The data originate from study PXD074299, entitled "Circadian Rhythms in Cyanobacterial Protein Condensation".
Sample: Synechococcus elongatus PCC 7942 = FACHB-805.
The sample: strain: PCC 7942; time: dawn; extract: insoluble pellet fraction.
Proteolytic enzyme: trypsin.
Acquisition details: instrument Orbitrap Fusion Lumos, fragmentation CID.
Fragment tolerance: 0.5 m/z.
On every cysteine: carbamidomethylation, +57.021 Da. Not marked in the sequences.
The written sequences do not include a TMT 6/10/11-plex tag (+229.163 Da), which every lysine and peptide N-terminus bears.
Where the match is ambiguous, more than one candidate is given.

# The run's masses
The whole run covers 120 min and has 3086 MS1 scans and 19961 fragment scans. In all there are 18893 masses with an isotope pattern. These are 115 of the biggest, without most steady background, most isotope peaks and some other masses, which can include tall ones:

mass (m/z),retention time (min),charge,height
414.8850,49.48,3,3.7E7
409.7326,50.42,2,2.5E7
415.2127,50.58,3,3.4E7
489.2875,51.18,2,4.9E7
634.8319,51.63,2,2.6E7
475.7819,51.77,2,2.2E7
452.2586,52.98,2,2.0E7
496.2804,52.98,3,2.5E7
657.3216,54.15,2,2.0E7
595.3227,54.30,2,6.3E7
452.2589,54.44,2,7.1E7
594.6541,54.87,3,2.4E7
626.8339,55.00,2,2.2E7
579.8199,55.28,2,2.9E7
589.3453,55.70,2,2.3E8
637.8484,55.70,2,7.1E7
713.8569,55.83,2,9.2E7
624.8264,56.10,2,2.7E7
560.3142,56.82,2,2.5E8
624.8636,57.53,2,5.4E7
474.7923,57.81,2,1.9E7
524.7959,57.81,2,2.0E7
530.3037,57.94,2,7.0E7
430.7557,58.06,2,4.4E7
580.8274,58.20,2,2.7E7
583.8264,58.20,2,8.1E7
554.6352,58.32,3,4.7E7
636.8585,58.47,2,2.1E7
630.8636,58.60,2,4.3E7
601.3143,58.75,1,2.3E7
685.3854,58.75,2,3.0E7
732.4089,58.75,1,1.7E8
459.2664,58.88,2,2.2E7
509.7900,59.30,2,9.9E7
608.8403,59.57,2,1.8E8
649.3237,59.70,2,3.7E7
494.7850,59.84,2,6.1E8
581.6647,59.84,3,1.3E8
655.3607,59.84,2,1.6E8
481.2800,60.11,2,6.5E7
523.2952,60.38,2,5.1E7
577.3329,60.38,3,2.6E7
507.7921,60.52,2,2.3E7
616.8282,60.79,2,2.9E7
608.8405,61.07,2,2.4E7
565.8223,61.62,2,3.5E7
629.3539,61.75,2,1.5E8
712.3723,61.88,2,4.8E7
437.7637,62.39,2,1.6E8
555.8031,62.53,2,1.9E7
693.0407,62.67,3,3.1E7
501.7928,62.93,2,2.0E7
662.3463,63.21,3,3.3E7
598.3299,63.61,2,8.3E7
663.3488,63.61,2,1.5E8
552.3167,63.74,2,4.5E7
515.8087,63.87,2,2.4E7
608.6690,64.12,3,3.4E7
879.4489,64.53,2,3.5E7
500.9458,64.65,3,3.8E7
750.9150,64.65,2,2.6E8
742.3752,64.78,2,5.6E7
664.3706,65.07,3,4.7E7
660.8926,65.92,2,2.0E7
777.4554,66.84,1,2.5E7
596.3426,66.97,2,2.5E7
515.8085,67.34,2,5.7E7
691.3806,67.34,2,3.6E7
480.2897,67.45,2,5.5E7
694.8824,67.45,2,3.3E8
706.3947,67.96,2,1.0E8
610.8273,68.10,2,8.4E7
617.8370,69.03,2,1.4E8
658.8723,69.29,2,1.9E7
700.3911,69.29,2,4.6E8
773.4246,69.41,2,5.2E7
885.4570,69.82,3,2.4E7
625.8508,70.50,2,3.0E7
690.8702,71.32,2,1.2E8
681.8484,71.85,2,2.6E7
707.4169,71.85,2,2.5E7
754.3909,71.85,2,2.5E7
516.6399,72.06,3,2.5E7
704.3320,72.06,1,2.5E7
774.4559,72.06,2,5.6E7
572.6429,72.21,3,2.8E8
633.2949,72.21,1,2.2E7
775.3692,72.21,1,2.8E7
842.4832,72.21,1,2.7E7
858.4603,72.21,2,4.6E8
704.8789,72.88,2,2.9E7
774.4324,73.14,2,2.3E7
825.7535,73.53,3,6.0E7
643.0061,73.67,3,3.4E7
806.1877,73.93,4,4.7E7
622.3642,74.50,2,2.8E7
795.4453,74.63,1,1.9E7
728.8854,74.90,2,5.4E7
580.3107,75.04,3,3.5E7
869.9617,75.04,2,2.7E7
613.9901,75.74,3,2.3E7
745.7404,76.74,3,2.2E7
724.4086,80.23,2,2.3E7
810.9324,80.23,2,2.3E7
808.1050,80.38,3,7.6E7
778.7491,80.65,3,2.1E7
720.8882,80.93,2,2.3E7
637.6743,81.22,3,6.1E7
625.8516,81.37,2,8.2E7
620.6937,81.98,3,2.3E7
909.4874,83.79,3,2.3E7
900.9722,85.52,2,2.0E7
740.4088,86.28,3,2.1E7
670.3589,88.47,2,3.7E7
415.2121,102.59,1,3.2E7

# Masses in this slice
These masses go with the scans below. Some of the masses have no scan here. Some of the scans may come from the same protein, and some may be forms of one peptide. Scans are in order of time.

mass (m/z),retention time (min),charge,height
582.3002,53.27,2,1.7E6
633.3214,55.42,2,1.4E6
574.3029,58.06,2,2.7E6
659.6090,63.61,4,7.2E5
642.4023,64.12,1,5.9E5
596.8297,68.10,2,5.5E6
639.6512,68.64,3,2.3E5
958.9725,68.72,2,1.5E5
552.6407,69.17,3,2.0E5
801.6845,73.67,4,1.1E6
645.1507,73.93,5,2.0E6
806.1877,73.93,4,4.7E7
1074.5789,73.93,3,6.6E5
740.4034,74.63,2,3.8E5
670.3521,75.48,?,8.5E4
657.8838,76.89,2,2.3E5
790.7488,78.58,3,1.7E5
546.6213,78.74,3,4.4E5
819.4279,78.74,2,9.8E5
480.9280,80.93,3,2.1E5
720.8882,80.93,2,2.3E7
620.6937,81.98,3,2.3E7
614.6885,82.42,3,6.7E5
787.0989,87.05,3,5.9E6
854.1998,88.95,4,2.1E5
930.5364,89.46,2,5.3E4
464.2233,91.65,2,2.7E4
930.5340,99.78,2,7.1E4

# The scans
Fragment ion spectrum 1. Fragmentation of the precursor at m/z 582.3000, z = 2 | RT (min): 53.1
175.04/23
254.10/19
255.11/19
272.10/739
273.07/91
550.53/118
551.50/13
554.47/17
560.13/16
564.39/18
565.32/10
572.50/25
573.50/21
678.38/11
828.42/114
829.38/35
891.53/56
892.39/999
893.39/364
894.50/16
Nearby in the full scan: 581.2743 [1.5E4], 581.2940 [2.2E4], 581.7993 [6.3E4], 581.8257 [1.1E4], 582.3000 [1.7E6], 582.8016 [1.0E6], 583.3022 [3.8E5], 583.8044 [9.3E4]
Match: M(ox)ATEVDPR - 0.90
Protein: Imidazoleglycerol-phosphate dehydratase (hisB, Q31S12)
Marked peaks: 175.04 [y1]; 272.10 [y2]; 678.38 [b4]; 892.39 [b6]; 893.39 [b6 isotope]

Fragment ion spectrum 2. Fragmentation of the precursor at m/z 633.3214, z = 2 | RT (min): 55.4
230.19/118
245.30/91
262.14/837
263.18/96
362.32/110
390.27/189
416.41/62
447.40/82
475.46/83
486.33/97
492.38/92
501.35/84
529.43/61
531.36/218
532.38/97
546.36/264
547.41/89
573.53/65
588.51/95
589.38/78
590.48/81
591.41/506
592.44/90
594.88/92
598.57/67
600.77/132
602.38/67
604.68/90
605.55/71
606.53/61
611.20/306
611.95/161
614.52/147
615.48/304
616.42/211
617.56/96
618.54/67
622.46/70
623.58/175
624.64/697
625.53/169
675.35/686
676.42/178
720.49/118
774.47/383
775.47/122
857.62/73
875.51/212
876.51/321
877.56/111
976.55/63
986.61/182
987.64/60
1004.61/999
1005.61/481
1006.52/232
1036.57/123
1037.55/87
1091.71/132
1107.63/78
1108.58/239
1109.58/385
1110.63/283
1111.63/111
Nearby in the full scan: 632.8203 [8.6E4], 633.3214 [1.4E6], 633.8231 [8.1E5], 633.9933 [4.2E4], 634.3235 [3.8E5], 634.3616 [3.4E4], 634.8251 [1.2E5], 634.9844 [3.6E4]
Match: CGVEVTESR - 0.99
Protein: DNA-directed RNA polymerase subunit gamma (rpoC1, P42079)
Marked peaks: 262.14 [y2]; 362.32 [a1]; 390.27 [b1]; 447.40 [b2]; 492.38 [y4]; 546.36 [b3]; 547.41 [b3 isotope]; 591.41 [y5]; 592.44 [y5 isotope]; 624.64 [parent-H2O^2]; 675.35 [b4]; 676.42 [b4 isotope]; 720.49 [y6]; 774.47 [b5]; 775.47 [b5 isotope]; 857.62 [b6-H2O]; 875.51 [b6]; 876.51 [y8]; 877.56 [y8 isotope]; 976.55 [a7]; 986.61 [b7-H2O]; 987.64 [b7-H2O isotope]; 1004.61 [b7]; 1005.61 [b7 isotope]; 1091.71 [b8]

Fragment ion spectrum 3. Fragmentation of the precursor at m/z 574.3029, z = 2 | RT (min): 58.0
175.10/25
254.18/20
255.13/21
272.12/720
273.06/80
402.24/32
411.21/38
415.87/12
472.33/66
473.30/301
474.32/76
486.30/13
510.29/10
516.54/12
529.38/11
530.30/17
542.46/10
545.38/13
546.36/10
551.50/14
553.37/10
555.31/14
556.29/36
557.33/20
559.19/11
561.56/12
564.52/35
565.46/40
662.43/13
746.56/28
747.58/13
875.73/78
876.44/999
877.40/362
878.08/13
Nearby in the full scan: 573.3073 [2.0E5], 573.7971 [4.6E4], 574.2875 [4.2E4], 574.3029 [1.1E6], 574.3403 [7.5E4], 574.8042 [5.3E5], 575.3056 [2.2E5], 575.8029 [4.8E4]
Against scan 1, this peptide measures about 15.99 Da lighter. The peaks in common include that scan's y1 and y2. Shifted by that mass: scan 1's b6 to 876.44.
Match: MATEVDPR - 0.85
Protein: Imidazoleglycerol-phosphate dehydratase (hisB, Q31S12)
Marked peaks: 175.10 [y1]; 255.13 [y2-NH3]; 272.12 [y2]; 565.46 [parent-H2O^2]; 876.44 [b6]; 877.40 [b6 isotope]

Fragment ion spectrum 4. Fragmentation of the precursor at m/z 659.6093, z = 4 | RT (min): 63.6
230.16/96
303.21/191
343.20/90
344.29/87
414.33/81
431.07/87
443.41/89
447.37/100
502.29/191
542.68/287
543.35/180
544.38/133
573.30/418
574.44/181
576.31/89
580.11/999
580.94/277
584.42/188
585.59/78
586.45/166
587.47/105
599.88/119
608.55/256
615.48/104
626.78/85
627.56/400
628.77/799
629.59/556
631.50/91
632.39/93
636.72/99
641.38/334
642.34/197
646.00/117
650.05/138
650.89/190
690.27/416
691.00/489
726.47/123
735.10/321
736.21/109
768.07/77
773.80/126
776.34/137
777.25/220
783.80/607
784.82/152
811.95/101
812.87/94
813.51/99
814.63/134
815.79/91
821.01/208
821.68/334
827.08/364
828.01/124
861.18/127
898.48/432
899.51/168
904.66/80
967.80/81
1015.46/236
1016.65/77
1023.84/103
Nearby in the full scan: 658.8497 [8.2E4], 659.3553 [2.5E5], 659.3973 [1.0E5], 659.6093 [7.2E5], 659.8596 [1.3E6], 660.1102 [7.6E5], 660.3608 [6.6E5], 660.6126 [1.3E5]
Match: SNAAPVELRPDGDRDQVQAVIR - 0.99
Protein: Phycobilisome rod linker polypeptide (Synpcc7942_1050, Q31PD9)
Marked peaks: 431.07 [b2]; 502.29 [b3]; 573.30 [b4]; 574.44 [b4 isotope]; 580.11 [y15^3]; 584.42 [b9^2]; 586.45 [y5]; 628.77 [y11^2]; 690.27 [b11^2]; 735.10 [y13^2]; 776.34 [b13^2]; 783.80 [b20^3]; 813.51 [y7]; 898.48 [b7]; 899.51 [b7 isotope]

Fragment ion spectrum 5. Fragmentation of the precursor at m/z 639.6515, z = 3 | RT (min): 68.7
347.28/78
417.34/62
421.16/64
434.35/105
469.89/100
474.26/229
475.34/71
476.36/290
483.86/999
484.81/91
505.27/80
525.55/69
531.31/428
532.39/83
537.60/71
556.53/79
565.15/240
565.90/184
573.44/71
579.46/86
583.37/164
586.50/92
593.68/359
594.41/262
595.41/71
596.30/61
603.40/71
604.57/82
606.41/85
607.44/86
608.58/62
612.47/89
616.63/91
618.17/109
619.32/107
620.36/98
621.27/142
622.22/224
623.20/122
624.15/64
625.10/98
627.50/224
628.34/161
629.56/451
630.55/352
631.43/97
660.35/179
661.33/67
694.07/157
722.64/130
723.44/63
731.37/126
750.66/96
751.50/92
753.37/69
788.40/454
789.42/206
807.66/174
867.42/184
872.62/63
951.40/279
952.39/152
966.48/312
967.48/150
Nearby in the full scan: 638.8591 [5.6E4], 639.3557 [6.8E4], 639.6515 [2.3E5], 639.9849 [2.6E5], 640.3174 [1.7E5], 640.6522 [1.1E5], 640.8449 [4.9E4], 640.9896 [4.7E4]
Match: M(ox)GATFNVYGAEGGIER - 0.99
Protein: Circularly permuted ATP-grasp type 2 domain-containing protein (Synpcc7942_1032, Q31PF7)
Marked peaks: 417.34 [y3]; 434.35 [b2 or b6^2]; 474.26 [y4]; 475.34 [y4 isotope]; 476.36 [y9^2]; 483.86 [b7^2]; 505.27 [b3]; 531.31 [y5]; 532.39 [y5 isotope]; 593.68 [b9^2]; 629.56 [b10^2]; 660.35 [y6]; 661.33 [y6 isotope]; 694.07 [b11^2]; 722.64 [b12^2]; 731.37 [y7]; 753.37 [b5]; 788.40 [y8]; 789.42 [y8 isotope]; 807.66 [b14^2]; 867.42 [b6]; 951.40 [y9]; 952.39 [y9 isotope]; 966.48 [b7]; 967.48 [b7 isotope]

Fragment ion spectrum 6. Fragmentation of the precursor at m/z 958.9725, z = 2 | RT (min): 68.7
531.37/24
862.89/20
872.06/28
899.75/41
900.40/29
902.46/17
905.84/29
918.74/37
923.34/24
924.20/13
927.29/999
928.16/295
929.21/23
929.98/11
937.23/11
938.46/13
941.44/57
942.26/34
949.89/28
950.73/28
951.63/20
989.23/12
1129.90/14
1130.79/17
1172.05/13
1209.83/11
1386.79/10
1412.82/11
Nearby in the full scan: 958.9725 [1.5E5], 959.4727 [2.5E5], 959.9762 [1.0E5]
Match: M(ox)GATFNVYGAEGGIER - 0.90
Protein: Circularly permuted ATP-grasp type 2 domain-containing protein (Synpcc7942_1032, Q31PF7)
Marked peaks: 531.37 [y5]; 1386.79 [b11]

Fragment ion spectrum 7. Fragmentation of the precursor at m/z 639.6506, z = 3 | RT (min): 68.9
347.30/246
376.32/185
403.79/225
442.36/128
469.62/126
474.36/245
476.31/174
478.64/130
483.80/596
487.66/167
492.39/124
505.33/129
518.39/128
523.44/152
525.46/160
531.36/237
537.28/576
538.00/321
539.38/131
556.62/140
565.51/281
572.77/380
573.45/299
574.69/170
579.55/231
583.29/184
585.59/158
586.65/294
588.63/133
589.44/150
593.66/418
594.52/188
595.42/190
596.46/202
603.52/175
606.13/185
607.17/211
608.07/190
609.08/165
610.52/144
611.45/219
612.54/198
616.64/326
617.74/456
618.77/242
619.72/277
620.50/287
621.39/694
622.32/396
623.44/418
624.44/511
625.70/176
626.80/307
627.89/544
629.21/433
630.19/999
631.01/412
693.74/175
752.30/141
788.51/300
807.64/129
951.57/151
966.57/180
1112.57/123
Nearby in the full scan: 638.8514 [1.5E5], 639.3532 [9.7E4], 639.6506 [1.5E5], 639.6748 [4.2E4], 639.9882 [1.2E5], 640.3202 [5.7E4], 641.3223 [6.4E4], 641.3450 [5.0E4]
The same precursor as scan 5 and at about the same time. Shared peaks include that scan's b10^2, b11^2, b14^2, y4, y5, y8, y9 and y9^2.
Match: M(ox)GATFNVYGAEGGIER - 0.90
Protein: Circularly permuted ATP-grasp type 2 domain-containing protein (Synpcc7942_1032, Q31PF7)
Marked peaks: 474.36 [y4]; 476.31 [y9^2]; 505.33 [b3]; 531.36 [y5]; 565.51 [b8^2]; 593.66 [b9^2]; 606.13 [b4]; 620.50 [b10-H2O^2]; 629.21 [b10^2]; 693.74 [b11^2]; 788.51 [y8]; 807.64 [b14^2]; 951.57 [y9]; 966.57 [b7]

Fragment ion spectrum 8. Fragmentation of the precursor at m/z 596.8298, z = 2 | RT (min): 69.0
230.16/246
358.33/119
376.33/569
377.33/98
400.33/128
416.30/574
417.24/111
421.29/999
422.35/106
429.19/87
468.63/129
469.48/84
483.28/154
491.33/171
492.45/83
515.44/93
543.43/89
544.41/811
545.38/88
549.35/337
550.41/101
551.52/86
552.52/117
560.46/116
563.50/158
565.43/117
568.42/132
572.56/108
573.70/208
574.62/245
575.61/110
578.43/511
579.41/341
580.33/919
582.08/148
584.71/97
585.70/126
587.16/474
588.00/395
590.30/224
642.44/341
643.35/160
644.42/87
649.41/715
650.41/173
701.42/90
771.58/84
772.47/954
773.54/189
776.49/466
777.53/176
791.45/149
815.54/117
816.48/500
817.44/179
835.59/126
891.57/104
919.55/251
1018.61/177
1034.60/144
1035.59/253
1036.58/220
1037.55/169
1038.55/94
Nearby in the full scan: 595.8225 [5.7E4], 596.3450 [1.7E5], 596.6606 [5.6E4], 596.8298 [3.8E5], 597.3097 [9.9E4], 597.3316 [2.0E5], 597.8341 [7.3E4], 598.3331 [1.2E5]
Match: QADLDFVR - 0.99
Protein: mannose-1-phosphate guanylyltransferase (Synpcc7942_1608, Q31MT1)
Marked peaks: 358.33 [b1]; 421.29 [y3]; 422.35 [y3 isotope]; 429.19 [b2]; 544.41 [b3]; 545.38 [b3 isotope]; 649.41 [y5]; 650.41 [y5 isotope]; 772.47 [b5]; 773.54 [b5 isotope]; 835.59 [y7]; 891.57 [a6]; 919.55 [b6]; 1018.61 [b7]

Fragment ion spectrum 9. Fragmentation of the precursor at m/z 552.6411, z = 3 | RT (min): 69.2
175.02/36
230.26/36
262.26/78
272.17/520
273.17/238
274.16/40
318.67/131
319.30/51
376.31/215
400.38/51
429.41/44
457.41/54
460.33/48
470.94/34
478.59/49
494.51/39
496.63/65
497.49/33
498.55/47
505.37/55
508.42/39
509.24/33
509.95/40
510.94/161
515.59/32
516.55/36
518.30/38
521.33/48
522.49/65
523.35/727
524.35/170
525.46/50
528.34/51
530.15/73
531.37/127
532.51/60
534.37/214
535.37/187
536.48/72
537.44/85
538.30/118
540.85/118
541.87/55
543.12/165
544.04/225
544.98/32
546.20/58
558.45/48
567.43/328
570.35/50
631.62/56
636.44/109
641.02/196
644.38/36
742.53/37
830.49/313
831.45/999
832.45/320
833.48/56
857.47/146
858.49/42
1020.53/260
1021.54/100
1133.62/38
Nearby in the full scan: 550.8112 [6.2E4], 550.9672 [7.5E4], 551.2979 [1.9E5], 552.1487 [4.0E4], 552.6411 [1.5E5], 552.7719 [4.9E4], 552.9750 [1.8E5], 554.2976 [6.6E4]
Match: QVLGN(deam)DYIM(ox)K - 0.95
Protein: Phycobilisome rod linker polypeptide (Synpcc7942_1050, Q31PD9)
Marked peaks: 262.26 [y2^2]; 318.67 [y3^2]; 376.31 [y1]; 400.38 [y4^2]; 457.41 [b2]; 505.37 [y2-H2O]; 510.94 [b7^2]; 523.35 [y2]; 524.35 [y2 isotope]; 544.04 [y7^2]; 567.43 [b8^2]; 570.35 [b3]; 636.44 [y3]; 641.02 [b9^2 or y9-H2O^2]; 742.53 [b5]; 857.47 [b6]; 858.49 [b6 isotope]; 1020.53 [b7]; 1021.54 [b7 isotope]; 1133.62 [b8]

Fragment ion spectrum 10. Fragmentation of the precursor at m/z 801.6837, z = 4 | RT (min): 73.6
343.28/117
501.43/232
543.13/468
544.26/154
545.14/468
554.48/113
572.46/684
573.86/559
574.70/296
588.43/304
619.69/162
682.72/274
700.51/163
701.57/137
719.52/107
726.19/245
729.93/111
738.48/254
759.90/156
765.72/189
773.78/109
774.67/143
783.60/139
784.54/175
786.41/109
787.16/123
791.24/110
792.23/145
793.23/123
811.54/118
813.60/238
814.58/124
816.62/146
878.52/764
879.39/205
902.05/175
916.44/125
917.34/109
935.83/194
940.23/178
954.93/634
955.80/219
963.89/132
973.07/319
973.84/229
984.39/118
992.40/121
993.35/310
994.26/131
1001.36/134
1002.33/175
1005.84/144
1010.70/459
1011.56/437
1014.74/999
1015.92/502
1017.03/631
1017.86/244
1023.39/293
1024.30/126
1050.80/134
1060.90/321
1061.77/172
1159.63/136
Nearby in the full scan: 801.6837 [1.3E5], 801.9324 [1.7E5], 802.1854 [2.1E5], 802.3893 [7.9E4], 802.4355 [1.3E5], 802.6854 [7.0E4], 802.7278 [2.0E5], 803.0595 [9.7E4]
Against scan 4, the neutral mass is about 568.30 Da heavier. The peaks in common include that scan's y7. Shifted by that mass, divided by the ion's charge: that scan's b13^2 to 1060.90 (b19^2 here), b20^3 to 973.07 (b26^3 here).
Match: LGTAPFSNAAPVELRPDGD(-h2o)RDQVQAVIR - 0.60; or LGTAPFSNAAPVELRPDGDRD(-h2o)QVQAVIR - 0.15; or LGTAPFSNAAPVELRPD(-h2o)GDRDQVQAVIR - 0.10
The site of the modification is ambiguous.
Protein: Phycobilisome rod linker polypeptide (Synpcc7942_1050, Q31PD9)
Marked peaks (top candidate): 343.28 [b1]; 501.43 [b3]; 543.13 [y9^2]; 554.48 [b4-H2O]; 572.46 [b4]; 682.72 [y18^3]; 726.19 [y13^2]; 813.60 [y7]; 814.58 [y7 isotope]; 816.62 [b6]; 878.52 [y24^3]; 935.83 [y26^3]; 954.93 [y27^3]; 973.07 [b26^3]; 1010.70 [b27^3]; 1023.39 [y18^2]; 1060.90 [b19^2]; 1159.63 [b10]

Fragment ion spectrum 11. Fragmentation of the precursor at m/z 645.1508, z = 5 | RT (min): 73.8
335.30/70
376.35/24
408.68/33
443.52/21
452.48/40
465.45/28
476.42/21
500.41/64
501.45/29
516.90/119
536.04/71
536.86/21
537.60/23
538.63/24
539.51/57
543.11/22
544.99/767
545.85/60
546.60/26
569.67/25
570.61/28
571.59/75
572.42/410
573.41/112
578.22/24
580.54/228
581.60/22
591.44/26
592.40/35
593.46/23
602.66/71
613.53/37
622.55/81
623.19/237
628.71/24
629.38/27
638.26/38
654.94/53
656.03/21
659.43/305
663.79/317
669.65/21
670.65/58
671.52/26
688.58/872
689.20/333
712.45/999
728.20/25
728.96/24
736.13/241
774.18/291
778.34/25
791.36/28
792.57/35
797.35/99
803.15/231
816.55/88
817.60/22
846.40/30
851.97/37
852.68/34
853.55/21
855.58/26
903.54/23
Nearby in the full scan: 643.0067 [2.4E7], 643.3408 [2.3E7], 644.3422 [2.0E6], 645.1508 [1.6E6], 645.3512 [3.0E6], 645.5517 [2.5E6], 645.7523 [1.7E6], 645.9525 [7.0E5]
Match: LGTAPFSNAAPVELRPDGDRDQVQAVIR - 0.90
Protein: Phycobilisome rod linker polypeptide (Synpcc7942_1050, Q31PD9)
Marked peaks: 544.99 [b9^2]; 572.42 [b4]; 573.41 [b4 isotope]; 623.19 [y16^3]; 688.58 [y18^3]; 712.45 [y19^3]; 736.13 [y20^3]; 774.18 [y21^3]; 803.15 [y22^3]; 816.55 [b6]; 817.60 [b6 isotope]; 903.54 [b7]

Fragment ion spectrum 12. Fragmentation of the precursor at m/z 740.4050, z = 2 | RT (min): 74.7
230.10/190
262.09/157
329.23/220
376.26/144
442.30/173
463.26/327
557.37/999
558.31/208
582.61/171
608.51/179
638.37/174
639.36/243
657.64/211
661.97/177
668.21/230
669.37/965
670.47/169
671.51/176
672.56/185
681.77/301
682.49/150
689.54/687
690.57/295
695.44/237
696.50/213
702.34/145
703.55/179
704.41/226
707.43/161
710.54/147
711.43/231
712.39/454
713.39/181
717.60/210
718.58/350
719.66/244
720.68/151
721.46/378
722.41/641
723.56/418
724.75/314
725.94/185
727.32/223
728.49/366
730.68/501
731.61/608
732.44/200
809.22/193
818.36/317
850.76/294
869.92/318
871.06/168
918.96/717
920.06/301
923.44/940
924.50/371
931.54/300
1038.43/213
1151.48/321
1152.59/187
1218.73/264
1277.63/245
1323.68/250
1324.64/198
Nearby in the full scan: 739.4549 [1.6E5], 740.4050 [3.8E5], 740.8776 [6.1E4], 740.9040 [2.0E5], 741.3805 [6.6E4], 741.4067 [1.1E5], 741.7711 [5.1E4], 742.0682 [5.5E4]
Match: VIDNFIGTESR - 0.99
Protein: DNA-directed RNA polymerase subunit gamma (rpoC1, P42079)
Marked peaks: 262.09 [y2]; 329.23 [b1]; 442.30 [b2]; 557.37 [b3]; 558.31 [b3 isotope]; 671.51 [b4]; 731.61 [parent-H2O^2]; 809.22 [y7]; 818.36 [b5]; 923.44 [y8]; 924.50 [y8 isotope]; 931.54 [b6]; 1038.43 [y9]; 1151.48 [y10]; 1152.59 [y10 isotope]; 1218.73 [b9]

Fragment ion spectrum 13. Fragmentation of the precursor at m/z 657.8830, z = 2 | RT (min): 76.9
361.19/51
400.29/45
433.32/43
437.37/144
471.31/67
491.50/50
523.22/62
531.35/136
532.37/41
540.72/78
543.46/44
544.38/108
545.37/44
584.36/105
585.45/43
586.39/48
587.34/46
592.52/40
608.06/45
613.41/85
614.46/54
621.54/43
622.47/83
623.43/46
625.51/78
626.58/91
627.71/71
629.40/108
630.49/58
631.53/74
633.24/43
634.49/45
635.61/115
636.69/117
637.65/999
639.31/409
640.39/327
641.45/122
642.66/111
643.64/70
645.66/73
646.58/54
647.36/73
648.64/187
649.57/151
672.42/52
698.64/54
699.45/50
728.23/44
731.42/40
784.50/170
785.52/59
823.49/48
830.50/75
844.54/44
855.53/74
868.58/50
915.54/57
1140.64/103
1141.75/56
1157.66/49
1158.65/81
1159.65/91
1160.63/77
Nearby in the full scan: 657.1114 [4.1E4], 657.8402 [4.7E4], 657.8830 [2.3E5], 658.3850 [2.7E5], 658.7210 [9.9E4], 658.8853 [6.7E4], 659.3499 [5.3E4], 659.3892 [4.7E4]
Match: GLALAEALGDR - 0.99
Protein: Imidazoleglycerol-phosphate dehydratase (hisB, Q31S12)
Marked peaks: 400.29 [b2]; 471.31 [b3]; 531.35 [y5]; 532.37 [y5 isotope]; 584.36 [b4]; 585.45 [b4 isotope]; 648.64 [parent-H2O^2]; 731.42 [y7]; 784.50 [b6]; 785.52 [b6 isotope]; 844.54 [y8]; 855.53 [b7]; 915.54 [y9]; 1140.64 [b10]; 1141.75 [b10 isotope]

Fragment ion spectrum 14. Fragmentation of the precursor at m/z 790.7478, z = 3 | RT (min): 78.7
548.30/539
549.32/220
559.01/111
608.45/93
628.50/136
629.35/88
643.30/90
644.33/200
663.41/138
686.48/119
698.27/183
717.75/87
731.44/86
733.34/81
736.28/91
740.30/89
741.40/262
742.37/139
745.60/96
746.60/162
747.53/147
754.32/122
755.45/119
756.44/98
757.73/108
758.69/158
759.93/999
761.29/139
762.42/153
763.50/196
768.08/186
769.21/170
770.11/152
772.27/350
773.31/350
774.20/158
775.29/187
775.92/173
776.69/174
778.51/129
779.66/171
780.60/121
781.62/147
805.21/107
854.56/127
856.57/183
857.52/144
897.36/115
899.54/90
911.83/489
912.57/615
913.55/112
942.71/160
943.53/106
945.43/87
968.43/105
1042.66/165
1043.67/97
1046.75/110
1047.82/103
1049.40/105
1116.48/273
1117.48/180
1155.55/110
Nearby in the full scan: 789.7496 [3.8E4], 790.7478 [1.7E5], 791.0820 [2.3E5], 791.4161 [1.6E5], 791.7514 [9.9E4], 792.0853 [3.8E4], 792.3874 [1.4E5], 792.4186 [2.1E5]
Match: SPTLIDGELVGCHVDLRPY - 0.99
Protein: Circularly permuted ATP-grasp type 2 domain-containing protein (Synpcc7942_1032, Q31PF7)
Marked peaks: 548.30 [y4]; 549.32 [y4 isotope]; 559.01 [y9^2]; 608.45 [y10^2]; 663.41 [y5]; 741.40 [b5]; 742.37 [b5 isotope]; 762.42 [y6]; 805.21 [b13^2]; 854.56 [b14^2]; 856.57 [b6]; 899.54 [y7]; 911.83 [b15^2]; 968.43 [b16^2]; 1042.66 [b8]; 1043.67 [b8 isotope]; 1046.75 [b17^2]; 1116.48 [y9]; 1117.48 [y9 isotope]; 1155.55 [b9]

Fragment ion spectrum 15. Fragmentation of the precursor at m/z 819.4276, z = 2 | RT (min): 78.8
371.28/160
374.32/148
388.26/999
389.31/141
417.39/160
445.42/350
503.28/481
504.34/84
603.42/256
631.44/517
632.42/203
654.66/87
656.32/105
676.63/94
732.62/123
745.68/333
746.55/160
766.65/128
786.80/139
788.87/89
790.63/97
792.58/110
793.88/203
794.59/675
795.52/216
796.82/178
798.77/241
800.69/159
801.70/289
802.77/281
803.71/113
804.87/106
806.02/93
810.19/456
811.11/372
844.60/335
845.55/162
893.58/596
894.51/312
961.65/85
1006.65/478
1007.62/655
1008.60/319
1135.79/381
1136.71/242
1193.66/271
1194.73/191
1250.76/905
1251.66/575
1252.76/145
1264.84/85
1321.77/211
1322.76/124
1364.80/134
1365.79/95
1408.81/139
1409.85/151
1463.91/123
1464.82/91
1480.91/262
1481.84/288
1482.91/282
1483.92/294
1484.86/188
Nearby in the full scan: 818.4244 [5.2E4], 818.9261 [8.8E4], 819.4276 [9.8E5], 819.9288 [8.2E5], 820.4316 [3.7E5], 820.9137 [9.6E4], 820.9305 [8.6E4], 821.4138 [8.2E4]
Match: SGAWYVLEDNVR - 0.99
Protein: Circularly permuted ATP-grasp type 2 domain-containing protein (Synpcc7942_1032, Q31PF7)
Marked peaks: 371.28 [y3-NH3]; 374.32 [b2]; 388.26 [y3]; 389.31 [y3 isotope]; 417.39 [a3]; 445.42 [b3]; 503.28 [y4]; 504.34 [y4 isotope]; 603.42 [a4]; 631.44 [b4]; 745.68 [y6]; 746.55 [y6 isotope]; 766.65 [a5]; 794.59 [b5]; 795.52 [b5 isotope]; 810.19 [parent-H2O^2]; 844.60 [y7]; 845.55 [y7 isotope]; 893.58 [b6]; 894.51 [b6 isotope]; 1006.65 [b7]; 1007.62 [y8]; 1008.60 [y8 isotope]; 1135.79 [b8]; 1136.71 [b8 isotope]; 1193.66 [y9]; 1194.73 [y9 isotope]; 1250.76 [b9]; 1251.66 [b9 isotope]; 1264.84 [y10]; 1321.77 [y11]; 1322.76 [y11 isotope]; 1364.80 [b10]; 1365.79 [b10 isotope]; 1463.91 [b11]; 1464.82 [b11 isotope]

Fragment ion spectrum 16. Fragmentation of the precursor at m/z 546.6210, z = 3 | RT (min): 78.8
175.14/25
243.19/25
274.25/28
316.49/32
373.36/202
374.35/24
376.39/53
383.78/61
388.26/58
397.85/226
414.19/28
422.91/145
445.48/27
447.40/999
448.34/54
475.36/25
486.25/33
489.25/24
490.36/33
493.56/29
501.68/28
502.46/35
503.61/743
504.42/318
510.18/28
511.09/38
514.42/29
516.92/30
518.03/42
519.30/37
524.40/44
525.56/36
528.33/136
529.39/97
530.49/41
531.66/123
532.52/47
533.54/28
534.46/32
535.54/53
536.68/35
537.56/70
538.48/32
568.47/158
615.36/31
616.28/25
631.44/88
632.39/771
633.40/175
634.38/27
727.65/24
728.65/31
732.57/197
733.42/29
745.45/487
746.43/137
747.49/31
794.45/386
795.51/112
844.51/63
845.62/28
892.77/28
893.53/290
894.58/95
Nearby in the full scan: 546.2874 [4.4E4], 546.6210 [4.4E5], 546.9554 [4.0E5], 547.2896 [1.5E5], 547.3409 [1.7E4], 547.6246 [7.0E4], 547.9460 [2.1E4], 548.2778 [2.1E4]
Same neutral mass as scan 15, at another charge and at about the same time. Recurring here: that scan's b4, b5, b6, y3, y6 and y7.
Match: SGAWYVLEDNVR - 0.99
Protein: Circularly permuted ATP-grasp type 2 domain-containing protein (Synpcc7942_1032, Q31PF7)
Marked peaks: 175.14 [y1]; 274.25 [y2]; 373.36 [y6^2]; 388.26 [y3]; 397.85 [b5^2]; 422.91 [y7^2]; 447.40 [b6^2]; 486.25 [y4-NH3]; 568.47 [b8^2]; 615.36 [y5-NH3]; 631.44 [b4]; 632.39 [y5]; 633.40 [y5 isotope]; 732.57 [b11^2]; 745.45 [y6]; 746.43 [y6 isotope]; 794.45 [b5]; 795.51 [b5 isotope]; 844.51 [y7]; 845.62 [y7 isotope]; 893.53 [b6]; 894.58 [b6 isotope]

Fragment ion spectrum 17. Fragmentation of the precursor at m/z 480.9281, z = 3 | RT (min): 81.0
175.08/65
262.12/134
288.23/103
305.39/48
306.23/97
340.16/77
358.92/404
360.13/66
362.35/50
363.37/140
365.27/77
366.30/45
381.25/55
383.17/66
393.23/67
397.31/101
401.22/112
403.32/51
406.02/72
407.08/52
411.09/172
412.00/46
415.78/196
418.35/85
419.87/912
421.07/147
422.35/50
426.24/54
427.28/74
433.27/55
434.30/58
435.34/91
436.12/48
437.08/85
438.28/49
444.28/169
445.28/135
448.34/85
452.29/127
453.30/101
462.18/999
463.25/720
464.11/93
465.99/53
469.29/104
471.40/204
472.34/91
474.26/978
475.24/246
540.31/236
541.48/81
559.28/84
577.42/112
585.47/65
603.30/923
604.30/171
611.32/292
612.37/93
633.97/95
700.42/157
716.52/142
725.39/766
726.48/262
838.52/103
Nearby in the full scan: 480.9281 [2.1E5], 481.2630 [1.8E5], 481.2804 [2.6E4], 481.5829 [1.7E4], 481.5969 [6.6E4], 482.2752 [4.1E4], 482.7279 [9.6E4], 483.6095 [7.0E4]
Match: YFANLEDAIR - 0.99
Protein: DNA-directed RNA polymerase subunit gamma (rpoC1, P42079)
Marked peaks: 175.08 [y1]; 288.23 [y2]; 358.92 [y6^2]; 365.27 [a1]; 393.23 [b1]; 415.78 [y7^2]; 419.87 [b5^2]; 474.26 [y4]; 475.24 [y4 isotope]; 540.31 [b2]; 541.48 [b2 isotope]; 577.42 [b8^2]; 603.30 [y5]; 604.30 [y5 isotope]; 611.32 [b3]; 612.37 [b3 isotope]; 633.97 [b9^2]; 716.52 [y6]; 725.39 [b4]; 726.48 [b4 isotope]; 838.52 [b5]

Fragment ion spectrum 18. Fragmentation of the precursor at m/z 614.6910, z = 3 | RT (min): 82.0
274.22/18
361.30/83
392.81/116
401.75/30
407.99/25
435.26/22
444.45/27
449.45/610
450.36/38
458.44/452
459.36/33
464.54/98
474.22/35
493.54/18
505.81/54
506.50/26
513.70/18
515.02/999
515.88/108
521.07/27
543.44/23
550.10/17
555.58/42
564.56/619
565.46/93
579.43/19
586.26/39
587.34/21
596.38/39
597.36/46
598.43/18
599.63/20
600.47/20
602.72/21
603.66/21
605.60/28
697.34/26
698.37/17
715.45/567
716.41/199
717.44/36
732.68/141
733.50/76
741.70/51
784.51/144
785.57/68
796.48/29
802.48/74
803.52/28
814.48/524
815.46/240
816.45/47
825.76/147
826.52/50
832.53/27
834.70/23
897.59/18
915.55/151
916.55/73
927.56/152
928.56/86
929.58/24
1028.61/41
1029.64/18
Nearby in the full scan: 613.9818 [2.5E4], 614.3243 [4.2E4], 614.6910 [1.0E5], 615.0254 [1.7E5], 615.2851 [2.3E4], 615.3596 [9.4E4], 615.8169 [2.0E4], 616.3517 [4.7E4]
Match: LTAAESLLVN(-nh3)GSISVR - 0.75
Protein: Phycobilisome rod linker polypeptide (Synpcc7942_1050, Q31PD9), if the peptide is right
Marked peaks: 274.22 [y2]; 361.30 [y3]; 407.99 [y8^2]; 444.45 [b2]; 458.44 [b7^2]; 464.54 [y9^2]; 515.02 [b8^2]; 521.07 [y10^2]; 543.44 [y5-H2O]; 564.56 [b9^2 or y11^2]; 715.45 [y7 or b5]; 732.68 [b13-H2O^2]; 784.51 [b6-H2O]; 785.57 [b6-H2O isotope]; 796.48 [y8-H2O]; 802.48 [b6]; 803.52 [b6 isotope]; 814.48 [y8]; 815.46 [y8 isotope]; 825.76 [b15-H2O^2]; 915.55 [b7]; 916.55 [b7 isotope]; 927.56 [y9]; 928.56 [y9 isotope]; 1028.61 [b8]; 1029.64 [b8 isotope]

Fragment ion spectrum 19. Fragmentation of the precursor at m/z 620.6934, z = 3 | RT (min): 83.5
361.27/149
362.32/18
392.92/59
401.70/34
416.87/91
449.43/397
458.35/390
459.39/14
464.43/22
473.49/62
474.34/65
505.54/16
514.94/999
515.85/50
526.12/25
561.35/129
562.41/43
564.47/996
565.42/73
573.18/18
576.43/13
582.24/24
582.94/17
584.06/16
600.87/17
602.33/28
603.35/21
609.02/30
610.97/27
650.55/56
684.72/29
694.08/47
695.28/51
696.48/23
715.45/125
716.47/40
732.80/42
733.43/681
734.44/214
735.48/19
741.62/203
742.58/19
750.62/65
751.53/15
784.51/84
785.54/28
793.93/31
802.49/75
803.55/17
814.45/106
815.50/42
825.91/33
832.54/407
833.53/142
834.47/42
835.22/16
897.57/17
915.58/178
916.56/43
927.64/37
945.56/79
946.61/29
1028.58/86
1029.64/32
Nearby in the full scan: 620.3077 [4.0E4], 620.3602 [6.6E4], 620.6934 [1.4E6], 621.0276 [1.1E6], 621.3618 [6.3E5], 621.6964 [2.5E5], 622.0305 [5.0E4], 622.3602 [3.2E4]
Match: LTAAESLLVN(deam)GSISVR - 0.80
Protein: Phycobilisome rod linker polypeptide (Synpcc7942_1050, Q31PD9), if the peptide is right
Marked peaks: 361.27 [y3]; 362.32 [y3 isotope]; 416.87 [y8^2]; 458.35 [b7^2]; 473.49 [y9^2]; 474.34 [y4]; 514.94 [b8^2]; 561.35 [y5]; 562.41 [y5 isotope]; 564.47 [b9^2]; 650.55 [b11^2]; 694.08 [b12^2]; 715.45 [b5]; 733.43 [y7]; 734.44 [y7 isotope]; 741.62 [b13-H2O^2]; 784.51 [b6-H2O]; 785.54 [b6-H2O isotope]; 793.93 [b14^2]; 802.49 [b6]; 803.55 [b6 isotope]; 814.45 [y8-H2O]; 832.54 [y8]; 833.53 [y8 isotope]; 915.58 [b7]; 916.56 [b7 isotope]; 945.56 [y9]; 946.61 [y9 isotope]; 1028.58 [b8]; 1029.64 [b8 isotope]

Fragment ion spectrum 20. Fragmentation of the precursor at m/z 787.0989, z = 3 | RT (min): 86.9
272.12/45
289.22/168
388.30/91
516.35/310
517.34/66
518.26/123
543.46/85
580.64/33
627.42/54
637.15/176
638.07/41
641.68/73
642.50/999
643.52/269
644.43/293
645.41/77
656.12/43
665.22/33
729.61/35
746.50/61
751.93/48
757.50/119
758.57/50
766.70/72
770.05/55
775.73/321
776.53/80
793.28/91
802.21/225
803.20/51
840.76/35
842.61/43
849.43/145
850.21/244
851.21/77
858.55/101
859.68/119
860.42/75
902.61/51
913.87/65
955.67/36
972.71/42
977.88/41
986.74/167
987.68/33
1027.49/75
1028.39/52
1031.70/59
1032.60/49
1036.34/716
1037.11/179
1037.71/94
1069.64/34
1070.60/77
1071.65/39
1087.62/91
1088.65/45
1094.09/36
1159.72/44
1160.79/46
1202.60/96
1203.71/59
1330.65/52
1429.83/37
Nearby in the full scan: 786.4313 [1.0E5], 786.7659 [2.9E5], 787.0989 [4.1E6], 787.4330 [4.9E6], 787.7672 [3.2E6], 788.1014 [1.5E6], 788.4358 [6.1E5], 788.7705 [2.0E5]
Match: SLLVPYEQLN(deam)NTLQQVNR - 0.80; or SLLVPYEQLNN(deam)TLQQVNR - 0.15
The site of the modification is ambiguous.
Protein: Phycobilisome rod linker polypeptide (Synpcc7942_1050, Q31PD9)
Marked peaks (top candidate): 289.22 [y2]; 388.30 [y3]; 516.35 [y4]; 517.34 [y4 isotope]; 543.46 [b3]; 627.42 [y5-NH3]; 637.15 [b9^2]; 642.50 [b4]; 643.52 [b4 isotope]; 644.43 [y5]; 645.41 [y5 isotope]; 729.61 [y12^2]; 757.50 [y6]; 758.57 [y6 isotope]; 793.28 [b12-H2O^2]; 802.21 [b12^2]; 849.43 [b13-H2O^2]; 858.55 [y7]; 859.68 [y14^2]; 902.61 [b6]; 972.71 [y8]; 986.74 [b15^2]; 1031.70 [b7]; 1032.60 [b7 isotope]; 1036.34 [b16^2]; 1069.64 [y9-H2O]; 1070.60 [y9-NH3]; 1071.65 [y9-NH3 isotope]; 1087.62 [y9]; 1088.65 [y9 isotope]; 1159.72 [b8]

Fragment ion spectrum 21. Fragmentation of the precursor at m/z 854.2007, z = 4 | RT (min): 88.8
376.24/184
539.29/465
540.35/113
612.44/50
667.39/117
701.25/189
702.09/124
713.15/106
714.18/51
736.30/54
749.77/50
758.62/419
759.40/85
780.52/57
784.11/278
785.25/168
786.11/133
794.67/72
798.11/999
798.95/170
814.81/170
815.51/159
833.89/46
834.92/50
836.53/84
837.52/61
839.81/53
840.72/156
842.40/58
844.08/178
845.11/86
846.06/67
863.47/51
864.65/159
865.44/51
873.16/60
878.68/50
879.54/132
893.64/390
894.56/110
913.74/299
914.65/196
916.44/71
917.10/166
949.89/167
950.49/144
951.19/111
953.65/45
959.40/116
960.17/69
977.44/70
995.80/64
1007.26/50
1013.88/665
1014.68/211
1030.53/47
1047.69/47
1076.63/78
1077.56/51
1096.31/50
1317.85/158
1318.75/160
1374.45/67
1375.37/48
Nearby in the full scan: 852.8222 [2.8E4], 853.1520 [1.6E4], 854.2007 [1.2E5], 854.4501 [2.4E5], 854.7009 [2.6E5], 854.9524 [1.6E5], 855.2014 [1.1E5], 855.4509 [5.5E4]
Match: DVEQIVYFNSYVVLNPGNHSELQYK - 0.99
Protein: DNA-directed RNA polymerase subunit gamma (rpoC1, P42079)
Marked peaks: 376.24 [y1]; 539.29 [y2]; 540.35 [y2 isotope]; 667.39 [y3]; 701.25 [b4]; 758.62 [y11^2]; 780.52 [y4]; 814.81 [y12^2]; 844.08 [b12^2]; 864.65 [y13^2]; 893.64 [b13^2]; 949.89 [b14^2]; 995.80 [y15^2]; 1007.26 [b15^2]; 1076.63 [b7]; 1077.56 [b7 isotope]; 1096.31 [y17^2]; 1317.85 [b21^2]; 1374.45 [b22^2]

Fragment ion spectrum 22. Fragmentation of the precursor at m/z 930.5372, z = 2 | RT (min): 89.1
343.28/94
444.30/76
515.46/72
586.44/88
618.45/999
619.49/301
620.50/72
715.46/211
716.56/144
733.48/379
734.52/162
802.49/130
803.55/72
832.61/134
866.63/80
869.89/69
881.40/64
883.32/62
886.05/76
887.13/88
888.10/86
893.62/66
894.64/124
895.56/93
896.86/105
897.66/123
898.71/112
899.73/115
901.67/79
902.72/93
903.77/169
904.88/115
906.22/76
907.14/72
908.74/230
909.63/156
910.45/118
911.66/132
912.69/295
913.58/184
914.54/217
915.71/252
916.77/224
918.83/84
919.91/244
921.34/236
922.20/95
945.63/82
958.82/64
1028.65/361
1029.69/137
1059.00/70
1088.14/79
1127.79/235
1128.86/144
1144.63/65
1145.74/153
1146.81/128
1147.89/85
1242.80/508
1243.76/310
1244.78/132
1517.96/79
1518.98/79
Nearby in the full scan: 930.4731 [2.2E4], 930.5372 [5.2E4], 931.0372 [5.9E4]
Match: LTAAESLLVN(deam)GSISVR - 0.98
Protein: Phycobilisome rod linker polypeptide (Synpcc7942_1050, Q31PD9)
Marked peaks: 343.28 [b1 or y3-H2O]; 444.30 [b2]; 515.46 [b3]; 586.44 [b4]; 618.45 [y6]; 619.49 [y6 isotope]; 715.46 [b5]; 733.48 [y7]; 734.52 [y7 isotope]; 802.49 [b6]; 803.55 [b6 isotope]; 832.61 [y8]; 897.66 [b7-H2O]; 915.71 [b7]; 945.63 [y9]; 1028.65 [b8]; 1029.69 [b8 isotope]; 1127.79 [b9]; 1128.86 [b9 isotope]; 1145.74 [y11]; 1146.81 [y11 isotope]; 1242.80 [b10]; 1243.76 [b10 isotope]; 1517.96 [y15]; 1518.98 [y15 isotope]

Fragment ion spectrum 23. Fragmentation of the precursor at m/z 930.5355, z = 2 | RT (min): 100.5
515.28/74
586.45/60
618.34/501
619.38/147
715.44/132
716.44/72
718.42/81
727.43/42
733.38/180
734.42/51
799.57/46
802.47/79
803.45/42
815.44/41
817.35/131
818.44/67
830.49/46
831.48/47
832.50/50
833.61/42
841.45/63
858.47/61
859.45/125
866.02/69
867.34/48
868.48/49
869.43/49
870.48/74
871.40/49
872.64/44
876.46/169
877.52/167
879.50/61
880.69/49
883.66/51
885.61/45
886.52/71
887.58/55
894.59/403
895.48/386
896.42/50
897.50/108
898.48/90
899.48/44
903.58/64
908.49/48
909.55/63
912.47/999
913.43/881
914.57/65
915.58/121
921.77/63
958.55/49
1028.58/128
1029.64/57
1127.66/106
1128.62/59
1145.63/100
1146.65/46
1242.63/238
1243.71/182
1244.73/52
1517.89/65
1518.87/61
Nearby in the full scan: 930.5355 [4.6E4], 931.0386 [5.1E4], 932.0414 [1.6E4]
The same precursor as scan 22, but 11 min later. The peaks in common include scan 22's b8, b9, b10, y6, y7, y8, y11 and y15.
Match: LTAAESLLVN(deam)GSISVR - 0.98
Protein: Phycobilisome rod linker polypeptide (Synpcc7942_1050, Q31PD9)
Marked peaks: 515.28 [b3]; 586.45 [b4]; 618.34 [y6]; 619.38 [y6 isotope]; 715.44 [b5]; 733.38 [y7]; 734.42 [y7 isotope]; 802.47 [b6]; 803.45 [b6 isotope]; 815.44 [y8-NH3]; 832.50 [y8]; 897.50 [b7-H2O]; 915.58 [b7]; 1028.58 [b8]; 1029.64 [b8 isotope]; 1127.66 [b9]; 1145.63 [y11]; 1146.65 [y11 isotope]; 1242.63 [b10]; 1243.71 [b10 isotope]; 1517.89 [y15]; 1518.87 [y15 isotope]

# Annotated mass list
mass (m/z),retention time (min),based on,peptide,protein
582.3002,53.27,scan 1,M(ox)ATEVDPR,hisB
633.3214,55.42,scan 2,CGVEVTESR,rpoC1
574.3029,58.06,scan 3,MATEVDPR,hisB
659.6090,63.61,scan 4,SNAAPVELRPDGDRDQVQAVIR,Phycobilisome rod linker polypeptide (Q31PD9)
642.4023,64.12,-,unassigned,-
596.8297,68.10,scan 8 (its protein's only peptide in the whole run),QADLDFVR,mannose-1-phosphate guanylyltransferase (Q31MT1) (rests on one peptide)
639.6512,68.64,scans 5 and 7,M(ox)GATFNVYGAEGGIER,Circularly permuted ATP-grasp type 2 domain-containing protein (Q31PF7)
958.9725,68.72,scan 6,M(ox)GATFNVYGAEGGIER,Circularly permuted ATP-grasp type 2 domain-containing protein (Q31PF7)
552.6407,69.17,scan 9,QVLGN(deam)DYIM(ox)K,Phycobilisome rod linker polypeptide (Q31PD9)
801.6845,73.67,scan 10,LGTAPFSNAAPVELRPDGD(-h2o)RDQVQAVIR (site uncertain),Phycobilisome rod linker polypeptide (Q31PD9)
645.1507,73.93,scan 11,LGTAPFSNAAPVELRPDGDRDQVQAVIR,Phycobilisome rod linker polypeptide (Q31PD9)
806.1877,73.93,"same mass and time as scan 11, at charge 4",LGTAPFSNAAPVELRPDGDRDQVQAVIR,Phycobilisome rod linker polypeptide (Q31PD9)
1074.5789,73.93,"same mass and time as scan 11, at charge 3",LGTAPFSNAAPVELRPDGDRDQVQAVIR,Phycobilisome rod linker polypeptide (Q31PD9)
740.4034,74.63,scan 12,VIDNFIGTESR,rpoC1
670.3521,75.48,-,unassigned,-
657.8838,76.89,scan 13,GLALAEALGDR,hisB
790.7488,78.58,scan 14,SPTLIDGELVGCHVDLRPY,Circularly permuted ATP-grasp type 2 domain-containing protein (Q31PF7)
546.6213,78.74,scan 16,SGAWYVLEDNVR,Circularly permuted ATP-grasp type 2 domain-containing protein (Q31PF7)
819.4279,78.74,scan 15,SGAWYVLEDNVR,Circularly permuted ATP-grasp type 2 domain-containing protein (Q31PF7)
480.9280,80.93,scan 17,YFANLEDAIR,rpoC1
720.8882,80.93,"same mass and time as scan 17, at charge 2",YFANLEDAIR,rpoC1
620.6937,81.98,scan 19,LTAAESLLVN(deam)GSISVR (uncertain),"Phycobilisome rod linker polypeptide (Q31PD9), if the peptide is right"
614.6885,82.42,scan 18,LTAAESLLVN(-nh3)GSISVR (uncertain),"Phycobilisome rod linker polypeptide (Q31PD9), if the peptide is right"
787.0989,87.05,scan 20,SLLVPYEQLN(deam)NTLQQVNR (site uncertain),Phycobilisome rod linker polypeptide (Q31PD9)
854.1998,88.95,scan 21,DVEQIVYFNSYVVLNPGNHSELQYK,rpoC1
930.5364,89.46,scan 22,LTAAESLLVN(deam)GSISVR,Phycobilisome rod linker polypeptide (Q31PD9)
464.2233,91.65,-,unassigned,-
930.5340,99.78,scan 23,LTAAESLLVN(deam)GSISVR,Phycobilisome rod linker polypeptide (Q31PD9)

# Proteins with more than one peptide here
- Scans 1, 3 and 13: 2 peptides of Imidazoleglycerol-phosphate dehydratase (hisB, Q31S12). These scans cover residues 89-99 and 190-197 of its 209 residues.
- Scans 2, 12, 17 and 21: 4 peptides of DNA-directed RNA polymerase subunit gamma (rpoC1, P42079). These scans cover residues 88-96, 134-158, 229-239 and 533-542 of its 624 residues.
- Scans 4, 9, 10, 11, 20, 22 and 23: 5 peptides of Phycobilisome rod linker polypeptide (Synpcc7942_1050, Q31PD9). These scans cover residues 10-37, 42-51, 55-70 and 259-276 of its 289 residues. Scans 18 and 19 may belong here too.
- Scans 5, 6, 7, 14, 15 and 16: 3 peptides of Circularly permuted ATP-grasp type 2 domain-containing protein (Synpcc7942_1032, Q31PF7). These scans cover residues 55-70, 157-168 and 417-435 of its 488 residues.